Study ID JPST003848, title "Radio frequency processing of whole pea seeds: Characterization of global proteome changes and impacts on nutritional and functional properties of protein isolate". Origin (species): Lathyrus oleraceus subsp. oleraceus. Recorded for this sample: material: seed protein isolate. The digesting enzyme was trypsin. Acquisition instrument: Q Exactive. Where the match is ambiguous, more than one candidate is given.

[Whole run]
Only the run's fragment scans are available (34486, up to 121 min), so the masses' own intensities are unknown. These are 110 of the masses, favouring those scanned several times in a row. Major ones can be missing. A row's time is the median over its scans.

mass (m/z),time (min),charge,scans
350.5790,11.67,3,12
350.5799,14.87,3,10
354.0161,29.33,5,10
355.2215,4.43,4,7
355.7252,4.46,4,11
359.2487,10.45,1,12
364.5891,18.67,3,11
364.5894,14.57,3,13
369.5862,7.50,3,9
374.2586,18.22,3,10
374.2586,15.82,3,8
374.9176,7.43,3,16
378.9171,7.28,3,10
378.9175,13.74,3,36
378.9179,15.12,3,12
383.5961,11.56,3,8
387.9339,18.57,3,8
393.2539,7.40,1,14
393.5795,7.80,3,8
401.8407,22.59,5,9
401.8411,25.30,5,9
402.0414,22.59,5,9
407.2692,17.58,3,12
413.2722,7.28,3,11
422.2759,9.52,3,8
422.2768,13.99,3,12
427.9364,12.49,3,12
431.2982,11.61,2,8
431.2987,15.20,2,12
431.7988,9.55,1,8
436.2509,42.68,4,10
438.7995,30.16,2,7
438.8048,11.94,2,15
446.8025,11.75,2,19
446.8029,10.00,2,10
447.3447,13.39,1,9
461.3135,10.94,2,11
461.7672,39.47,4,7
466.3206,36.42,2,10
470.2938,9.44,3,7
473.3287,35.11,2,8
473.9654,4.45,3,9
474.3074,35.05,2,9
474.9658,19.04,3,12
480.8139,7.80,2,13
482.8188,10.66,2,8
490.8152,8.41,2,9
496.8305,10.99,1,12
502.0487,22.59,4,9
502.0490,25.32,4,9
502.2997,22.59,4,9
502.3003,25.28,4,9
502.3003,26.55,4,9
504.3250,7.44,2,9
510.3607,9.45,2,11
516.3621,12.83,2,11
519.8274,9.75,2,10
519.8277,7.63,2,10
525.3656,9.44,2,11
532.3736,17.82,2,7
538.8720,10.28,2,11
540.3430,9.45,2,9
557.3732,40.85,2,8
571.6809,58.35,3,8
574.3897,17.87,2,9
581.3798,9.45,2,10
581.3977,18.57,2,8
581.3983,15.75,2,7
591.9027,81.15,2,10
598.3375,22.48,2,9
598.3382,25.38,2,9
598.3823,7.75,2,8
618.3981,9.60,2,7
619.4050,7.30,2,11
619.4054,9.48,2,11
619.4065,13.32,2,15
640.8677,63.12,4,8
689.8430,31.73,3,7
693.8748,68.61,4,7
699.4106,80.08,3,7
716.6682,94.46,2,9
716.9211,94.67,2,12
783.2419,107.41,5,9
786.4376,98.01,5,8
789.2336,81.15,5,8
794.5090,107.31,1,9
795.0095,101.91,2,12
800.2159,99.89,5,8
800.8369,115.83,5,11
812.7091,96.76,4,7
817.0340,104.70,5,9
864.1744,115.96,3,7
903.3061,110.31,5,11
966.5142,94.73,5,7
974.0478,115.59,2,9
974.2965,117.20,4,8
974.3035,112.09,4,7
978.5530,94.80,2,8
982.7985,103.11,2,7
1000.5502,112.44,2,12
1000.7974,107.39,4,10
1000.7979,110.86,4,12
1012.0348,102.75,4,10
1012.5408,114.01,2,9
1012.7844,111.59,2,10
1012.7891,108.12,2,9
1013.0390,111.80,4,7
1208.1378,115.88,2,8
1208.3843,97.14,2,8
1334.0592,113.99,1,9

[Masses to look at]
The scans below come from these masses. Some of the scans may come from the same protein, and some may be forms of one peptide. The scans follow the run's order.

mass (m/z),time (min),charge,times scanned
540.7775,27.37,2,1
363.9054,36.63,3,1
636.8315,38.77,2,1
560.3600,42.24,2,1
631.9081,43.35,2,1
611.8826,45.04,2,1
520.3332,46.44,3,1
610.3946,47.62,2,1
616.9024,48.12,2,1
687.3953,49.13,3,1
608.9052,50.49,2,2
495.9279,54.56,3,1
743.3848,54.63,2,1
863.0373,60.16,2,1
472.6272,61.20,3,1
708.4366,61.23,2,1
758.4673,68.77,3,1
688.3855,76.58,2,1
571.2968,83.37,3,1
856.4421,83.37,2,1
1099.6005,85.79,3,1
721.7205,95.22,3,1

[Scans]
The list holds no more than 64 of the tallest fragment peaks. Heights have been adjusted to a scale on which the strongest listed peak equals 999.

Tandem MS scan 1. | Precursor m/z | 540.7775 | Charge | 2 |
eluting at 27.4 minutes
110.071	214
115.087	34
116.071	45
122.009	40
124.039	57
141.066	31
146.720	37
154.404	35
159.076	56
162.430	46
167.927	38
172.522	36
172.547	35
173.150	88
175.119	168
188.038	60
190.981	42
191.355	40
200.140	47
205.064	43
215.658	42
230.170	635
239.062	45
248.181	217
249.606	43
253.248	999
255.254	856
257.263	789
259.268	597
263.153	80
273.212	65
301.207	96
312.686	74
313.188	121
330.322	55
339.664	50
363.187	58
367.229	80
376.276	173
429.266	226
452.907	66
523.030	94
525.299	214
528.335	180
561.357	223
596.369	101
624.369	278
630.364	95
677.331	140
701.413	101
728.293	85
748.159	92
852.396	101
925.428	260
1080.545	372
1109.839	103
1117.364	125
Best candidate: [+229.1629]-AQVC[+45.9877]TQR
Reliability: fair, 65%
Protein: Proteasome subunit alpha type-6 (KIW84_060180, A0A9D4W288), if the peptide is right
Matched peaks: {"y1": 175.119, "b1": 301.207, "b2": 429.266, "b3": 528.335, "b4": 677.331, "a1": 273.212, "p": 1080.545, "whole tag": 230.170}

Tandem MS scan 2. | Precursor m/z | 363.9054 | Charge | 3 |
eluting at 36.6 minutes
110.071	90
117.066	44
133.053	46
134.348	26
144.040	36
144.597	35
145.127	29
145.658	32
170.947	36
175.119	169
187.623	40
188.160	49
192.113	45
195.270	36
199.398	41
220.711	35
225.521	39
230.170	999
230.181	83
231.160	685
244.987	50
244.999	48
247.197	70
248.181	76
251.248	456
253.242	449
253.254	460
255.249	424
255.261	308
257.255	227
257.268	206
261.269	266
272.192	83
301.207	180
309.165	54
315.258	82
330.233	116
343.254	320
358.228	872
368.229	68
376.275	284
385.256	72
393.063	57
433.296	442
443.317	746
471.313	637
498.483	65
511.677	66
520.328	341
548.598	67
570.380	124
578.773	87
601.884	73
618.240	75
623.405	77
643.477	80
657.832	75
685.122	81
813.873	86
Best candidate: (tmt)-AGLVSGK(tmt)
Reliability: firm, 99%
Protein: Phospholipase D (KIW84_077038, A0A9D5A072)
Matched peaks: {"y1": 376.275, "y2": 433.296, "y3": 520.328, "b1": 301.207, "b2": 358.228, "b3": 471.313, "b4": 570.380, "a2": 330.233, "a3": 443.317, "whole tag": 230.170}

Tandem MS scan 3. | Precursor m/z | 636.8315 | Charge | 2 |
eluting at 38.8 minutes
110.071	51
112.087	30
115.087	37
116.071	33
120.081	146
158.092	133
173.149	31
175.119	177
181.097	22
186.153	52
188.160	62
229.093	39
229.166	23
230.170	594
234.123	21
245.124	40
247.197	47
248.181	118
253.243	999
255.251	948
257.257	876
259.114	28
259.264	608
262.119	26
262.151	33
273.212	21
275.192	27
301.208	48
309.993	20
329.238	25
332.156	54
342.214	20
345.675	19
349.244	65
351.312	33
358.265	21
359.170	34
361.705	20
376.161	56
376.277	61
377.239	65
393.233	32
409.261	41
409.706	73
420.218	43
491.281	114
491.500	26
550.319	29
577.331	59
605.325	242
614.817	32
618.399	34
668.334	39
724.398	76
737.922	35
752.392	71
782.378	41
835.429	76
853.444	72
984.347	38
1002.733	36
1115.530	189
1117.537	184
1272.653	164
Best candidate: (tmt)-FNNFTASSR
Reliability: firm, 99%
Protein: Proteasome subunit alpha type-6 (KIW84_060180, A0A9D4W288)
Matched peaks: {"y1": 175.119, "y2": 262.151, "y4": 420.218, "y6": 668.334, "y7": 782.378, "b1": 377.239, "b2": 491.281, "b3": 605.325, "b4": 752.392, "b5": 853.444, "y1-NH3": 158.092, "y2-NH3": 245.124, "y3-NH3": 332.156, "b5-H2O": 835.429, "a1": 349.244, "a3": 577.331, "a4": 724.398, "p": 1272.653, "imm R-NH3": 112.087, "imm F": 120.081, "whole tag": 230.170}

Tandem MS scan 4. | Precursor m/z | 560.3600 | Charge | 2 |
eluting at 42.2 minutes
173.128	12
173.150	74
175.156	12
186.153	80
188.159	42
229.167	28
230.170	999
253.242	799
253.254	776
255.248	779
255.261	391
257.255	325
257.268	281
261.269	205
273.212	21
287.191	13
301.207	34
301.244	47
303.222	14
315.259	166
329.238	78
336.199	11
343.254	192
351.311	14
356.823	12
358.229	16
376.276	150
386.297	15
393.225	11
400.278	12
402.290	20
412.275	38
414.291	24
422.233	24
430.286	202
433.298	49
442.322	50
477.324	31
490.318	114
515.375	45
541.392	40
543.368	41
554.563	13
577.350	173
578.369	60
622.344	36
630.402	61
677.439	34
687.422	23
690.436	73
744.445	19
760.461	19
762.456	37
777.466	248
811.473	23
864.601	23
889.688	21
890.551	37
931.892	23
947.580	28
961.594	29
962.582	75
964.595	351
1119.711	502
Best candidate: (tmt)-ISLSGGK(tmt)
Reliability: firm, 99%
Protein: Phospholipase D (KIW84_077038, A0A9D5A072)
Matched peaks: {"y1": 376.276, "y2": 433.298, "y3": 490.318, "y4": 577.350, "y5": 690.436, "y6": 777.466, "b1": 343.254, "b2": 430.286, "b3": 543.368, "b4": 630.402, "b5": 687.422, "b6": 744.445, "b2-H2O": 412.275, "a1": 315.259, "a2": 402.290, "a3": 515.375, "p": 1119.711, "whole tag": 230.170}

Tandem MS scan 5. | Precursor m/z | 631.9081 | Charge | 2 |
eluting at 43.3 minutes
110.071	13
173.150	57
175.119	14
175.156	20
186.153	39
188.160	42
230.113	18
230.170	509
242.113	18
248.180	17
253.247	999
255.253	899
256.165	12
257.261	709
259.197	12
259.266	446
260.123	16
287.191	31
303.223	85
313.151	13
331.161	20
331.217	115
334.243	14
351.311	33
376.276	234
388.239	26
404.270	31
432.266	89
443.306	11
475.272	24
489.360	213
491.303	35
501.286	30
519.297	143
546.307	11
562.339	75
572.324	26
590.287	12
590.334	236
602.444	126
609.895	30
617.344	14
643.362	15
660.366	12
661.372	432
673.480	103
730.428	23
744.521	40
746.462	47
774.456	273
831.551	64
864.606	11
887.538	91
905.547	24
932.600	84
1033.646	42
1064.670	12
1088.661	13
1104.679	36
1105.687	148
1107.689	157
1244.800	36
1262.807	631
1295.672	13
Best candidate: (tmt)-TTSAALLK(tmt)
Reliability: firm, 99%
Protein: DUF3700 domain-containing protein (KIW84_041132, A0A9D4X958)
Matched peaks: {"y1": 376.276, "y2": 489.360, "y3": 602.444, "y4": 673.480, "y5": 744.521, "y6": 831.551, "y7": 932.600, "b1": 331.217, "b2": 432.266, "b3": 519.297, "b4": 590.334, "b5": 661.372, "b6": 774.456, "b7": 887.538, "b3-H2O": 501.286, "b4-H2O": 572.324, "b5-H2O": 643.362, "a1": 303.223, "a2": 404.270, "a3": 491.303, "a4": 562.339, "a6": 746.462, "p": 1262.807, "int. SAA": 230.113, "int. TSA-H2O": 242.113, "int. AAL": 256.165, "int. TSA": 260.123, "int. TSAA": 331.161, "whole tag": 230.170}

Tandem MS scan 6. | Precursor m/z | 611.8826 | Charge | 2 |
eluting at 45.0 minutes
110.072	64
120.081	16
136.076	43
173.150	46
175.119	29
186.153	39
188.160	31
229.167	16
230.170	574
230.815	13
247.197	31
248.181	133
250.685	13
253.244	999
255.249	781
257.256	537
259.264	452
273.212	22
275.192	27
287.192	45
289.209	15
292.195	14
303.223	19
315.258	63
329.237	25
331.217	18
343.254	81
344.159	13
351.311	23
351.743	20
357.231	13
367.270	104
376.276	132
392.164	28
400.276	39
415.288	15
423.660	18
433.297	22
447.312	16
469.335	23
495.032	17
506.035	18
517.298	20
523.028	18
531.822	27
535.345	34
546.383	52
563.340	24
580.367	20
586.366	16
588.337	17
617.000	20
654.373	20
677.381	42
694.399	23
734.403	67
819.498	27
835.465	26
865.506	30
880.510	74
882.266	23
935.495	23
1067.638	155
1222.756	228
Best candidate: (tmt)-LGYNGIK(tmt)
Reliability: good, 90%
Protein: UDP-sugar pyrophospharylase (USP, Q5W915)
Matched peaks: {"y1": 376.276, "y3": 546.383, "y6": 880.510, "b1": 343.254, "b2": 400.276, "b3": 563.340, "b4": 677.381, "b5": 734.403, "a1": 315.258, "a3": 535.345, "p": 1222.756, "imm Y": 136.076, "whole tag": 230.170}

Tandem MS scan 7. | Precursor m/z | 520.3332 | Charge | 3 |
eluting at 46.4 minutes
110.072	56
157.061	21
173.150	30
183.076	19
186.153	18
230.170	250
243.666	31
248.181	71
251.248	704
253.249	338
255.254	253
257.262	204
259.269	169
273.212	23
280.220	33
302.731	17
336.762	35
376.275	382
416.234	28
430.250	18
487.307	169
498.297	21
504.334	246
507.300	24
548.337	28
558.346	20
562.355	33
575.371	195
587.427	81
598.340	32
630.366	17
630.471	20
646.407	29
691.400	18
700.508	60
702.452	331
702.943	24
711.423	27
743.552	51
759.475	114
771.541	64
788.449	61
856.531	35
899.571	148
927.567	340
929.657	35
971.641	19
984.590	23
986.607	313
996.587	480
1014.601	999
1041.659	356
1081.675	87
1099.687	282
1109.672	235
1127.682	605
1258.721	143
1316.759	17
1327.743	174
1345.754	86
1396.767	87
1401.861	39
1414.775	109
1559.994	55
Best candidate: (tmt)-K(tmt)LAPEWK(tmt)
Reliability: good, 90%
Protein: protein disulfide-isomerase (KIW84_020884, A0A9D4Y8K6)
Matched peaks: {"y1": 376.275, "y2": 562.355, "y3": 691.400, "y4": 788.449, "y5 2+": 430.250, "b1": 587.427, "b2": 700.508, "b3": 771.541, "a3": 743.552, "whole tag": 230.170}
Likely also present: (tmt)-K(tmt)DGPASLMSSAAQK(tmt), charge 4, m/z 520.30; its peaks: y2 504.334, y3 575.371, y4 646.407, b2 702.452, b3 759.475, b4 856.531, b5 927.567, b6 1014.601, b7 1127.682, b8 1258.721, b9 1345.754

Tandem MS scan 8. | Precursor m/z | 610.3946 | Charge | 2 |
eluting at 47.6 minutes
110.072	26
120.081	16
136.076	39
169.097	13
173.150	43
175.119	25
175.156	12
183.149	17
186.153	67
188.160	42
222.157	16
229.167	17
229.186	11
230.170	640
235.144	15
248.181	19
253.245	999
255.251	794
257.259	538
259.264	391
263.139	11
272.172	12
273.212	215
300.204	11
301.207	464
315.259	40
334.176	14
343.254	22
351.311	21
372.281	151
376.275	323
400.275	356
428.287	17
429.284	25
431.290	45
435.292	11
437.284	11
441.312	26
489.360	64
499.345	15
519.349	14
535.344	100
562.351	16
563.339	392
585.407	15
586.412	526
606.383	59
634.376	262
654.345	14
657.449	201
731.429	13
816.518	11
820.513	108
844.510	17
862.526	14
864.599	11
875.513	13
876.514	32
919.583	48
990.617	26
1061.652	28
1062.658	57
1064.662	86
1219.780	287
Best candidate: (tmt)-AVYAPLK(tmt)
Reliability: firm, 99%
Protein: protein disulfide-isomerase (KIW84_020884, A0A9D4Y8K6)
Matched peaks: {"y1": 376.275, "y2": 489.360, "y3": 586.412, "y4": 657.449, "y5": 820.513, "y6": 919.583, "b1": 301.207, "b2": 400.275, "b3": 563.339, "b4": 634.376, "b5": 731.429, "b6": 844.510, "a1": 273.212, "a2": 372.281, "a3": 535.344, "a4": 606.383, "a6": 816.518, "p": 1219.780, "int. AP": 169.097, "int. VY-CO": 235.144, "int. VY": 263.139, "int. VYA": 334.176, "imm Y": 136.076, "whole tag": 230.170}

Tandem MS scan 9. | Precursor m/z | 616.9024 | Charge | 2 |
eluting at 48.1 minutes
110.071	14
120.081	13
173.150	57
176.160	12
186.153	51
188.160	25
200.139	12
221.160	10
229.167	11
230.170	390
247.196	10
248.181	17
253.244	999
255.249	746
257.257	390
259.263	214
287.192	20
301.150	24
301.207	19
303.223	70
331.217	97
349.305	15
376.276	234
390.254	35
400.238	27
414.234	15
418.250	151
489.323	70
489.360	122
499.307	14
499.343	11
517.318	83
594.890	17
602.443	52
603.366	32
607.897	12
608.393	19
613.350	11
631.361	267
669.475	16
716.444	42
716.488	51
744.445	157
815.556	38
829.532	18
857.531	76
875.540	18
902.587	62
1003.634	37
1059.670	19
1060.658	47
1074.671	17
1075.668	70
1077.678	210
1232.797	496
Best candidate: (tmt)-TSVNLLK(tmt)
Reliability: firm, 99%
Protein: Phospholipase D (KIW84_077038, A0A9D5A072)
Matched peaks: {"y1": 376.276, "y2": 489.360, "y3": 602.443, "y4": 716.488, "y5": 815.556, "y6": 902.587, "b1": 331.217, "b2": 418.250, "b3": 517.318, "b4": 631.361, "b5": 744.445, "b6": 857.531, "b2-H2O": 400.238, "b3-H2O": 499.307, "b4-H2O": 613.350, "a1": 303.223, "a2": 390.254, "a3": 489.323, "a4": 603.366, "a6": 829.532, "p-H2O 2+": 607.897, "p-NH3 2+": 608.393, "p": 1232.797, "int. SVN": 301.150, "int. SVNL": 414.234, "whole tag": 230.170}

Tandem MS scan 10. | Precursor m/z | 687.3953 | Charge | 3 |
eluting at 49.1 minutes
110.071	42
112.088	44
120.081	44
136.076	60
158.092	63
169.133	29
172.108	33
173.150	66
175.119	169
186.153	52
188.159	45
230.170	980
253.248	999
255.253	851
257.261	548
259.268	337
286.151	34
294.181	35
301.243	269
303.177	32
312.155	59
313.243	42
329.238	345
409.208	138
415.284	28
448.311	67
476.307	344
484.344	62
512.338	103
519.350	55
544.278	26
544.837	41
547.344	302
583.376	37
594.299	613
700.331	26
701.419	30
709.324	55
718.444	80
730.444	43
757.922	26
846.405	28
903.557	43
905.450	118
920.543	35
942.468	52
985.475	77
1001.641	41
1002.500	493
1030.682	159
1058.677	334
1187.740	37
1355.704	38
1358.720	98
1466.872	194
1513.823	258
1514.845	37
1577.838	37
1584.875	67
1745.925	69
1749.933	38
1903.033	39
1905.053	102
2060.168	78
Best candidate: (tmt)-VFAPGK(tmt)PPVDYQGAR
Reliability: firm, 99%
Protein: protein disulfide-isomerase (KIW84_020884, A0A9D4Y8K6)
Matched peaks: {"y1": 175.119, "y3": 303.177, "y5": 594.299, "y6": 709.324, "y8": 905.450, "y9": 1002.500, "y12": 1513.823, "y13": 1584.875, "b1": 329.238, "b2": 476.307, "b3": 547.344, "b5": 701.419, "b6": 1058.677, "b10": 1466.872, "y1-NH3": 158.092, "y3-NH3": 286.151, "y9-NH3": 985.475, "a1": 301.243, "a2": 448.311, "a3": 519.350, "a6": 1030.682, "p": 2060.168, "int. PPV": 294.181, "int. PVD": 312.155, "int. PPVD": 409.208, "int. GK(tmt)": 415.284, "int. PGK(tmt)": 512.338, "int. APGK(tmt)": 583.376, "int. PPVDYQ": 700.331, "imm R-NH3": 112.088, "imm F": 120.081, "imm Y": 136.076, "whole tag": 230.170}

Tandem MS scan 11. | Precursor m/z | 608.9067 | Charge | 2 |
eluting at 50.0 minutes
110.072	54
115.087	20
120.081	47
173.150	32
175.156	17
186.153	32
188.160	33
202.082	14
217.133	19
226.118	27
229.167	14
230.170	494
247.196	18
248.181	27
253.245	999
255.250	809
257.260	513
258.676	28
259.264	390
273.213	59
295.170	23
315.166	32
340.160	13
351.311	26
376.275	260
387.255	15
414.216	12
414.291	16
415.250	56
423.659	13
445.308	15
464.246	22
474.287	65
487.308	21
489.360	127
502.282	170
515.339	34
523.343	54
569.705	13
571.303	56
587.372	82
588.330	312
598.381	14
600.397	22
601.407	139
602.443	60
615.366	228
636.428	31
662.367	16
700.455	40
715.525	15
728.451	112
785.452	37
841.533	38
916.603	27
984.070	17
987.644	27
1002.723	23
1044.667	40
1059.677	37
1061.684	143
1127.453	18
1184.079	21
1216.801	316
Best candidate: (tmt)-ANSLILK(tmt)
Reliability: firm, 98%
Protein: UDP-sugar pyrophospharylase (USP, Q5W915)
Matched peaks: {"y1": 376.275, "y2": 489.360, "y3": 602.443, "y4": 715.525, "y6": 916.603, "b2": 415.250, "b3": 502.282, "b4": 615.366, "b5": 728.451, "b6": 841.533, "a1": 273.213, "a2": 387.255, "a3": 474.287, "a4": 587.372, "a5": 700.455, "p-NH3 2+": 600.397, "p": 1216.801, "whole tag": 230.170}

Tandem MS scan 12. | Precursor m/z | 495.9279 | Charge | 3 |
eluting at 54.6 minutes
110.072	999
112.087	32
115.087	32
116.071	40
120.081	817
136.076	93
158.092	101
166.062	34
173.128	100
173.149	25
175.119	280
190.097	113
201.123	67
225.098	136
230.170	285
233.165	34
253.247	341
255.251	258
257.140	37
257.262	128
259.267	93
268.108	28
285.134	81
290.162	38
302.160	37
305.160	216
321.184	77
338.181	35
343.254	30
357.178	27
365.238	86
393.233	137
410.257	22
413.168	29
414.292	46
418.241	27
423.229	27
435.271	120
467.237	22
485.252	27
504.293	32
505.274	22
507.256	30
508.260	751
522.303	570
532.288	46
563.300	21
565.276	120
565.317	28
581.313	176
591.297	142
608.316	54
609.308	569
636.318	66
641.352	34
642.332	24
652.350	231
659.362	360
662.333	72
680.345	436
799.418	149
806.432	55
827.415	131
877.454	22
Best candidate: (tmt)-YDTAFHSLFR
Reliability: firm, 99%
Protein: Phospholipase D (KIW84_077038, A0A9D5A072)
Matched peaks: {"y1": 175.119, "y3": 435.271, "y4": 522.303, "y5": 659.362, "y6": 806.432, "b1": 393.233, "b2": 508.260, "b3": 609.308, "b4": 680.345, "b5": 827.415, "y1-NH3": 158.092, "y2-NH3": 305.160, "y3-NH3": 418.241, "y4-H2O": 504.293, "y4-NH3": 505.274, "y5-H2O": 641.352, "y5-NH3": 642.332, "b3-H2O": 591.297, "b4-H2O": 662.333, "a1": 365.238, "a3": 581.313, "a4": 652.350, "a5": 799.418, "int. SL-CO": 173.128, "int. SL": 201.123, "int. HS": 225.098, "int. FH-CO": 257.140, "int. FH": 285.134, "int. HSL": 338.181, "int. FHSL": 485.252, "imm H": 110.072, "imm R-NH3": 112.087, "imm F": 120.081, "imm Y": 136.076, "whole tag": 230.170}

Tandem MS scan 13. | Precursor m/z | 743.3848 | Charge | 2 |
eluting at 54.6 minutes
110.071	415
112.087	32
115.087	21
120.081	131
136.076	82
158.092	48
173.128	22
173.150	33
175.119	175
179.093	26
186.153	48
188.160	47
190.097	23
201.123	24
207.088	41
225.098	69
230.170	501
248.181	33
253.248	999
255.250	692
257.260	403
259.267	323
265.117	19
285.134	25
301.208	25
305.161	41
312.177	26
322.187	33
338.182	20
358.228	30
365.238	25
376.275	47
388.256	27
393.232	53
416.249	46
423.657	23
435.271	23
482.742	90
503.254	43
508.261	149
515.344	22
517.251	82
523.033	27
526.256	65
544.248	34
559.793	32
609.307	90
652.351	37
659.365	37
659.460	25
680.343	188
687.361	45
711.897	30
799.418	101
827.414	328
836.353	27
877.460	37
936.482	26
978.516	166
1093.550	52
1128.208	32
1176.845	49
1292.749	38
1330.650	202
Same neutral mass as scan 12, at another charge and at about the same time. Shared peaks include that scan's b1, b2, b3, b4, b5, y1, y3 and y5.
Best candidate: (tmt)-YDTAFHSLFR
Reliability: firm, 99%
Protein: Phospholipase D (KIW84_077038, A0A9D5A072)
Matched peaks: {"y1": 175.119, "y2": 322.187, "y3": 435.271, "y5": 659.365, "y7": 877.460, "y8": 978.516, "y9": 1093.550, "b1": 393.232, "b2": 508.261, "b3": 609.307, "b4": 680.343, "b5": 827.414, "b6 2+": 482.742, "b7 2+": 526.256, "y1-NH3": 158.092, "y2-NH3": 305.161, "b7-H2O 2+": 517.251, "a1": 365.238, "a4": 652.351, "a5": 799.418, "int. HSL": 338.182, "imm H": 110.071, "imm R-NH3": 112.087, "imm F": 120.081, "imm Y": 136.076, "whole tag": 230.170}

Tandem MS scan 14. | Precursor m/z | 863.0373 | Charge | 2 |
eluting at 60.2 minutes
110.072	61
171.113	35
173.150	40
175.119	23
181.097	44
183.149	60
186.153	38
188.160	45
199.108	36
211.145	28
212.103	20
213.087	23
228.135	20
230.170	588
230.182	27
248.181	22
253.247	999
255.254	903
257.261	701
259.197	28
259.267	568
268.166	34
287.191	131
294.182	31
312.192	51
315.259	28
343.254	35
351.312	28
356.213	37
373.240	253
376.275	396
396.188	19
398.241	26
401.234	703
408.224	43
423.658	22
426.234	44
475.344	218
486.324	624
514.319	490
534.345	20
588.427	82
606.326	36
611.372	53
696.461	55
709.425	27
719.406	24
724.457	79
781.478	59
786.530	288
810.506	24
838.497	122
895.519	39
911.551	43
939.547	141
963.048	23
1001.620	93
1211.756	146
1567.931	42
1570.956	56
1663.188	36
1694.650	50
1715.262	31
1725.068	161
Best candidate: (tmt)-GNLPLGGTPTIVK(tmt)
Reliability: firm, 99%
Protein: protein disulfide-isomerase (KIW84_020884, A0A9D4Y8K6)
Matched peaks: {"y1": 376.275, "y2": 475.344, "y3": 588.427, "y5": 786.530, "y8": 1001.620, "y10": 1211.756, "b1": 287.191, "b2": 401.234, "b3": 514.319, "b4": 611.372, "b5": 724.457, "b6": 781.478, "b7": 838.497, "b8": 939.547, "a1": 259.197, "a2": 373.240, "a3": 486.324, "a5": 696.461, "a7": 810.506, "a8": 911.551, "p": 1725.068, "int. LG": 171.113, "int. TP-H2O": 181.097, "int. LP-CO": 183.149, "int. TP": 199.108, "int. LP": 211.145, "int. NL": 228.135, "int. PLG": 268.166, "int. PTI-H2O": 294.182, "int. PTI": 312.192, "int. PLGGT": 426.234, "whole tag": 230.170}

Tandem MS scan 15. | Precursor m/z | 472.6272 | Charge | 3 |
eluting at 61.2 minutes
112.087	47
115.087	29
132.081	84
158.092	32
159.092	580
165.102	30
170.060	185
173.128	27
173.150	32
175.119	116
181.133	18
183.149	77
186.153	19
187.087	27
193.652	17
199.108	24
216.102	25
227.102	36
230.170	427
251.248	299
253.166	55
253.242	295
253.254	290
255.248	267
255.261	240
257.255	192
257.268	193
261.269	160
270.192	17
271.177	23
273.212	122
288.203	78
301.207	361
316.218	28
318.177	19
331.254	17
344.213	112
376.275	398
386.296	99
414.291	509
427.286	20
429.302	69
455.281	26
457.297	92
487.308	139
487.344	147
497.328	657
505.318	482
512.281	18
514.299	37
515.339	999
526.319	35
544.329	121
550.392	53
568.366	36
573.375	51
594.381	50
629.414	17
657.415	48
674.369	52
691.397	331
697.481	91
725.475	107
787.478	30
Best candidate: (tmt)-ALTPIWEK(tmt)
Reliability: firm, 99%
Protein: protein disulfide-isomerase (KIW84_020884, A0A9D4Y8K6)
Matched peaks: {"y1": 376.275, "y2": 505.318, "y2 2+": 253.166, "y3": 691.397, "b1": 301.207, "b2": 414.291, "b3": 515.339, "b5": 725.475, "y2-H2O": 487.308, "y3-NH3": 674.369, "b3-H2O": 497.328, "b4-H2O": 594.381, "a1": 273.212, "a2": 386.296, "a3": 487.344, "a5": 697.481, "int. TP": 199.108, "imm W": 159.092, "whole tag": 230.170}

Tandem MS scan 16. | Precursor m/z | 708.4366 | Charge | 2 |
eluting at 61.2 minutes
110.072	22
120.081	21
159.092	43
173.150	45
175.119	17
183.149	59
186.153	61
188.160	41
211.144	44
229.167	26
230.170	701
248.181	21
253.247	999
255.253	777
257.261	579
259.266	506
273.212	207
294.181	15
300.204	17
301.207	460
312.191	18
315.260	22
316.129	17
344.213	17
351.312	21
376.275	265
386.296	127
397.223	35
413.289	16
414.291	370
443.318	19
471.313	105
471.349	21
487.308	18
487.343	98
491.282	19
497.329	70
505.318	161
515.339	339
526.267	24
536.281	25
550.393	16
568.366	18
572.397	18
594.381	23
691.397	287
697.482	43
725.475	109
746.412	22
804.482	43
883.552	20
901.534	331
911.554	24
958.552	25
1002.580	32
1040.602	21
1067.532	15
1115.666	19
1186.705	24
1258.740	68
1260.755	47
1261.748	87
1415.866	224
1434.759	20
Same neutral mass as scan 15, in a different charge state and at about the same time. The peaks in common include scan 15's b1, b2, b3, b5, y1, y2 and y3.
Best candidate: (tmt)-ALTPIWEK(tmt)
Reliability: firm, 99%
Protein: protein disulfide-isomerase (KIW84_020884, A0A9D4Y8K6)
Matched peaks: {"y1": 376.275, "y2": 505.318, "y3": 691.397, "y4": 804.482, "y5": 901.534, "y6": 1002.580, "y7": 1115.666, "b1": 301.207, "b2": 414.291, "b3": 515.339, "b5": 725.475, "b6": 911.554, "b7": 1040.602, "y2-H2O": 487.308, "b3-H2O": 497.329, "b4-H2O": 594.381, "a1": 273.212, "a2": 386.296, "a3": 487.343, "a5": 697.482, "p": 1415.866, "int. LTP-H2O": 294.181, "int. LTP": 312.191, "int. PIW": 397.223, "int. PIWE": 526.267, "imm W": 159.092, "whole tag": 230.170}

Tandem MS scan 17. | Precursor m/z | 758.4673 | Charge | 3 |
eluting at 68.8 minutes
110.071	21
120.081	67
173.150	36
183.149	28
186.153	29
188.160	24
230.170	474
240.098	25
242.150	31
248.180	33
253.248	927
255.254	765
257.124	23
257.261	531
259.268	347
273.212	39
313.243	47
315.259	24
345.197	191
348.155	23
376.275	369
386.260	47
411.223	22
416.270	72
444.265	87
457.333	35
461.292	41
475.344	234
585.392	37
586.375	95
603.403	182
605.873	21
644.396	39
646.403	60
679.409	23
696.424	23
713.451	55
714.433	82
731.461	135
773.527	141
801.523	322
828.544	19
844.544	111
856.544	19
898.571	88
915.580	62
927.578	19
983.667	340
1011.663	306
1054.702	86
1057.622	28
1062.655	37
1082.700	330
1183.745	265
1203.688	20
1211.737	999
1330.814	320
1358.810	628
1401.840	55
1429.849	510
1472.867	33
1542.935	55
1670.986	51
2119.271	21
Best candidate: (tmt)-DVK(tmt)PIAEFALQQVK(tmt)
Reliability: firm, 99%
Protein: protein disulfide-isomerase (KIW84_020884, A0A9D4Y8K6)
Matched peaks: {"y1": 376.275, "y2": 475.344, "y3": 603.403, "y4": 731.461, "y5": 844.544, "y6": 915.580, "y7": 1062.655, "y11": 1472.867, "b1": 345.197, "b2": 444.265, "b3": 801.523, "b4": 898.571, "b5": 1011.663, "b6": 1082.700, "b7": 1211.737, "b8": 1358.810, "b9": 1429.849, "b10": 1542.935, "b11": 1670.986, "y2-H2O": 457.333, "y3-H2O": 585.392, "y3-NH3": 586.375, "y4-H2O": 713.451, "y4-NH3": 714.433, "y10-H2O 2+": 679.409, "a2": 416.270, "a3": 773.527, "a5": 983.667, "a6": 1054.702, "a7": 1183.745, "a8": 1330.814, "int. LQ": 242.150, "int. QQ": 257.124, "int. AEF": 348.155, "int. PIAE": 411.223, "imm F": 120.081, "whole tag": 230.170}

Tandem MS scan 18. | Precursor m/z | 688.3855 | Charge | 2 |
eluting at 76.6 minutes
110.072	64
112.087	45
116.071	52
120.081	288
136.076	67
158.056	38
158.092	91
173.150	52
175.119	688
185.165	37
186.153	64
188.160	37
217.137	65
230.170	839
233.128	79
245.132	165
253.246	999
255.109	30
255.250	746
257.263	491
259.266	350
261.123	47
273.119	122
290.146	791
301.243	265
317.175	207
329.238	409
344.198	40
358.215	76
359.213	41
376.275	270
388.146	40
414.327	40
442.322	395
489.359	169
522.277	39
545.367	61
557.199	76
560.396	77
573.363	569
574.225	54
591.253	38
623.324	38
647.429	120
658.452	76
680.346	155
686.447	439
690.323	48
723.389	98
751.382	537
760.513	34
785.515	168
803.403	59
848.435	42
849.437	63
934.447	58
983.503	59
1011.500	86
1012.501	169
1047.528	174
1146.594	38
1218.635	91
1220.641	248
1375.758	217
Best candidate: (tmt)-VLMLVWDDR
Reliability: firm, 99%
Protein: Phospholipase D (KIW84_077038, A0A9D5A072)
Matched peaks: {"y1": 175.119, "y2": 290.146, "y4": 591.253, "y5": 690.323, "y6": 803.403, "y7": 934.447, "y8": 1047.528, "b1": 329.238, "b2": 442.322, "b3": 573.363, "b4": 686.447, "b5": 785.515, "y1-NH3": 158.092, "y2-NH3": 273.119, "y3-NH3": 388.146, "y4-NH3": 574.225, "a1": 301.243, "a2": 414.327, "a3": 545.367, "a4": 658.452, "p": 1375.758, "int. MLV": 344.198, "int. LML": 358.215, "imm R-NH3": 112.087, "whole tag": 230.170}

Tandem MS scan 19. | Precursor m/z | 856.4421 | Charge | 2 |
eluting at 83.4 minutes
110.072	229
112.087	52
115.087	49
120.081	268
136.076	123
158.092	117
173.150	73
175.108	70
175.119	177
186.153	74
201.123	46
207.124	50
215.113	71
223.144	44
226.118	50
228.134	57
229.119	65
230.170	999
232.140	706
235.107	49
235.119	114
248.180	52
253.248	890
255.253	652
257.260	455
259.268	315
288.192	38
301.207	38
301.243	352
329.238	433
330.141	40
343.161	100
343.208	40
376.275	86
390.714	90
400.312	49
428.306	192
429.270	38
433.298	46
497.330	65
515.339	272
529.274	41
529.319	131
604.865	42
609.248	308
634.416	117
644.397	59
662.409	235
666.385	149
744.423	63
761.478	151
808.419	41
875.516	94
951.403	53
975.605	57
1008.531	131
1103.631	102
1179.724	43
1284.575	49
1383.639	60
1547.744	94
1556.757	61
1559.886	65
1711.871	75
Best candidate: [+229.1629]-VVSFVGGLDLC[+45.9877]DGR
Reliability: good, 90%
Protein: Phospholipase D (KIW84_077038, A0A9D5A072)
Matched peaks: {"y1": 175.119, "y2": 232.140, "y5": 609.248, "y9": 951.403, "y12": 1284.575, "y13": 1383.639, "b1": 329.238, "b2": 428.306, "b3": 515.339, "b4": 662.409, "b5": 761.478, "b7": 875.516, "b9": 1103.631, "y1-NH3": 158.092, "y2-NH3": 215.113, "y3-NH3": 330.141, "b3-H2O": 497.330, "b4-H2O": 644.397, "a1": 301.243, "a2": 400.312, "a4": 634.416, "p": 1711.871, "int. GGL": 228.134, "int. GGLD": 343.161, "imm R-NH3": 112.087, "imm F": 120.081, "whole tag": 230.170}

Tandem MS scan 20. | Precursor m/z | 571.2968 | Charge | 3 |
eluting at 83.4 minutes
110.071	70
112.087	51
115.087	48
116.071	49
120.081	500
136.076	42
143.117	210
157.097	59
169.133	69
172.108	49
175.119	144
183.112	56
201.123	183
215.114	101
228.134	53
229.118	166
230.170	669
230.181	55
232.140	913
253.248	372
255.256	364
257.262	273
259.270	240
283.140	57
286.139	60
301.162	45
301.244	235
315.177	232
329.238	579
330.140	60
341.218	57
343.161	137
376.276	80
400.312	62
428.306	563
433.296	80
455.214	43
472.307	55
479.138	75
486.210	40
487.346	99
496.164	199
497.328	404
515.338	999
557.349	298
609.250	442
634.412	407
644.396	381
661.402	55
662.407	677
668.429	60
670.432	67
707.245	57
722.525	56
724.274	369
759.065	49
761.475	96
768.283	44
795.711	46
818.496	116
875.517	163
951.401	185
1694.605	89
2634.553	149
Same neutral mass as scan 19, at another charge and at about the same time. Shared peaks include scan 19's b3, b4, b5, b7, y1, y2, y5 and y9.
Best candidate: [+229.1629]-VVSFVGGLDLC[+45.9877]DGR
Reliability: good, 90%
Protein: Phospholipase D (KIW84_077038, A0A9D5A072)
Matched peaks: {"y1": 175.119, "y2": 232.140, "y4": 496.164, "y5": 609.250, "y6": 724.274, "y9": 951.401, "b1": 329.238, "b2": 428.306, "b3": 515.338, "b4": 662.407, "b5": 761.475, "b6": 818.496, "b7": 875.517, "y2-NH3": 215.114, "y3-NH3": 330.140, "y4-NH3": 479.138, "y6-NH3": 707.245, "b3-H2O": 497.328, "b4-H2O": 644.396, "a1": 301.244, "a2": 400.312, "a3": 487.346, "a4": 634.412, "int. VG": 157.097, "int. LD-CO": 201.123, "int. GGL": 228.134, "int. LD": 229.118, "int. GLD": 286.139, "int. GGLD": 343.161, "imm R-NH3": 112.087, "imm F": 120.081, "whole tag": 230.170}

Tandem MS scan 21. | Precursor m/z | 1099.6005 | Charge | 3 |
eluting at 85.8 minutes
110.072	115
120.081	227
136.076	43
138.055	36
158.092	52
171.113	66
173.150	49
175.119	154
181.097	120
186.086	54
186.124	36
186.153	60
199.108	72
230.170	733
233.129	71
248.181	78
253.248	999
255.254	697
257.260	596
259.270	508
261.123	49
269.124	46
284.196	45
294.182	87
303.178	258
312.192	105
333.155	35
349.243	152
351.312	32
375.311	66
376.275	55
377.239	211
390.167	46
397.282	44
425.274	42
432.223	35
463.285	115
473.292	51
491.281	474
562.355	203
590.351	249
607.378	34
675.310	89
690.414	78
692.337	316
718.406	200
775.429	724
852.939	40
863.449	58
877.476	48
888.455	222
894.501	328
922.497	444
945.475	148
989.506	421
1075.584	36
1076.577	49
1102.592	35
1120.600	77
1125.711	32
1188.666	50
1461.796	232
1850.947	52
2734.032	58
Best candidate: (tmt)-FNVQGFPTILVFGADK(tmt)DTPVPYEGAR
Reliability: firm, 99%
Protein: protein disulfide-isomerase (KIW84_020884, A0A9D4Y8K6)
Matched peaks: {"y1": 175.119, "y3": 303.178, "y4": 432.223, "y6": 692.337, "y8": 888.455, "y9": 989.506, "y11": 1461.796, "y14 2+": 852.939, "b1": 377.239, "b2": 491.281, "b3": 590.351, "b4": 718.406, "b5": 775.429, "b6": 922.497, "b8": 1120.600, "y1-NH3": 158.092, "y6-NH3": 675.310, "b8-H2O": 1102.592, "a1": 349.243, "a2": 463.285, "a3": 562.355, "a4": 690.414, "a6": 894.501, "int. PT-CO": 171.113, "int. PT-H2O": 181.097, "int. QG": 186.086, "int. PT": 199.108, "int. PY-CO": 233.129, "int. PY": 261.123, "int. PVP": 294.182, "int. PTI": 312.192, "int. QGF": 333.155, "int. PYE": 390.167, "int. PTIL": 425.274, "int. DK(tmt)": 473.292, "imm F": 120.081, "imm Y": 136.076, "whole tag": 230.170}

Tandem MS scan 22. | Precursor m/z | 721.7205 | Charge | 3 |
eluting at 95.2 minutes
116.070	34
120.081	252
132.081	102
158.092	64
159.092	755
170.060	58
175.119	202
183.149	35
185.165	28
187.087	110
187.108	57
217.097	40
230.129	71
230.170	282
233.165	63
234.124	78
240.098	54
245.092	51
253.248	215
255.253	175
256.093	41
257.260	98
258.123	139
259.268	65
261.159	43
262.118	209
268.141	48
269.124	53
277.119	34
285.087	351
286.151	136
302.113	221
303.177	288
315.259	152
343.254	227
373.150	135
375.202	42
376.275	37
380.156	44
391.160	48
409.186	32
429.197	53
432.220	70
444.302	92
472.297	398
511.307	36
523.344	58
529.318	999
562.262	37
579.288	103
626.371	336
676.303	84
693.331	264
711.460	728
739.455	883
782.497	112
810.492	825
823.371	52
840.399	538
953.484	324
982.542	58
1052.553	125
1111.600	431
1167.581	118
Best candidate: (tmt)-LEGPIAWDVLFNFEQR
Reliability: firm, 99%
Protein: Phospholipase D (KIW84_077038, A0A9D5A072)
Matched peaks: {"y1": 175.119, "y2": 303.177, "y3": 432.220, "y4": 579.288, "y5": 693.331, "y6": 840.399, "y7": 953.484, "y8": 1052.553, "y9": 1167.581, "b1": 343.254, "b2": 472.297, "b3": 529.318, "b4": 626.371, "b5": 739.455, "b6": 810.492, "b8": 1111.600, "y1-NH3": 158.092, "y2-NH3": 286.151, "y4-NH3": 562.262, "y5-NH3": 676.303, "y6-NH3": 823.371, "b3-H2O": 511.307, "a1": 315.259, "a2": 444.302, "a5": 711.460, "a6": 782.497, "int. AW-CO": 230.129, "int. LF-CO": 233.165, "int. FN-CO": 234.124, "int. AW": 258.123, "int. LF": 261.159, "int. FN": 262.118, "int. FE": 277.119, "int. WD": 302.113, "int. AWD": 373.150, "int. LFN": 375.202, "int. NFE": 391.160, "int. FNF": 409.186, "imm F": 120.081, "imm W": 159.092, "whole tag": 230.170}

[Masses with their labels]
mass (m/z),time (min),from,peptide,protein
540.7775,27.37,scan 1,[+229.1629]-AQVC[+45.9877]TQR (uncertain),"Proteasome subunit alpha type-6 (A0A9D4W288), if the peptide is right"
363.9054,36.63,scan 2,(tmt)-AGLVSGK(tmt),Phospholipase D (A0A9D5A072)
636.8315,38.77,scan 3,(tmt)-FNNFTASSR,Proteasome subunit alpha type-6 (A0A9D4W288)
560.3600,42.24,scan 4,(tmt)-ISLSGGK(tmt),Phospholipase D (A0A9D5A072)
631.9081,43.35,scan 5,(tmt)-TTSAALLK(tmt),DUF3700 domain-containing protein (A0A9D4X958)
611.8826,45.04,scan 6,(tmt)-LGYNGIK(tmt),USP
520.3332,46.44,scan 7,(tmt)-K(tmt)LAPEWK(tmt),protein disulfide-isomerase (A0A9D4Y8K6)
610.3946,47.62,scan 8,(tmt)-AVYAPLK(tmt),protein disulfide-isomerase (A0A9D4Y8K6)
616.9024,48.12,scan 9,(tmt)-TSVNLLK(tmt),Phospholipase D (A0A9D5A072)
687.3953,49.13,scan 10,(tmt)-VFAPGK(tmt)PPVDYQGAR,protein disulfide-isomerase (A0A9D4Y8K6)
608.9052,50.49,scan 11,(tmt)-ANSLILK(tmt),USP
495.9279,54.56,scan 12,(tmt)-YDTAFHSLFR,Phospholipase D (A0A9D5A072)
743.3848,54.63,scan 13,(tmt)-YDTAFHSLFR,Phospholipase D (A0A9D5A072)
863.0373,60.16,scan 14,(tmt)-GNLPLGGTPTIVK(tmt),protein disulfide-isomerase (A0A9D4Y8K6)
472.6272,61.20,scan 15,(tmt)-ALTPIWEK(tmt),protein disulfide-isomerase (A0A9D4Y8K6)
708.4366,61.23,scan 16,(tmt)-ALTPIWEK(tmt),protein disulfide-isomerase (A0A9D4Y8K6)
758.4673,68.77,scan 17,(tmt)-DVK(tmt)PIAEFALQQVK(tmt),protein disulfide-isomerase (A0A9D4Y8K6)
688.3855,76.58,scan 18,(tmt)-VLMLVWDDR,Phospholipase D (A0A9D5A072)
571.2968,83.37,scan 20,[+229.1629]-VVSFVGGLDLC[+45.9877]DGR,Phospholipase D (A0A9D5A072)
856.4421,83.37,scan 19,[+229.1629]-VVSFVGGLDLC[+45.9877]DGR,Phospholipase D (A0A9D5A072)
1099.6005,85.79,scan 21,(tmt)-FNVQGFPTILVFGADK(tmt)DTPVPYEGAR,protein disulfide-isomerase (A0A9D4Y8K6)
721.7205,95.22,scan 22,(tmt)-LEGPIAWDVLFNFEQR,Phospholipase D (A0A9D5A072)

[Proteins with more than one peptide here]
- Scans 2, 4, 9, 12, 13, 18, 19, 20 and 22: 7 peptides of Phospholipase D (KIW84_077038, A0A9D5A072). These scans cover residues 198-204, 268-283, 352-375, 411-426 and 487-493 of its 809 residues.
- Scans 6 and 11: 2 peptides of UDP-sugar pyrophospharylase (USP, Q5W915). These scans cover residues 131-137 and 458-464 of its 600 residues.
- Scans 7, 8, 10, 14, 15, 16, 17 and 21: 7 peptides of protein disulfide-isomerase (KIW84_020884, A0A9D4Y8K6). These scans cover residues 64-71, 107-135, 194-200, 227-252, 363-369 and 390-402 of its 435 residues.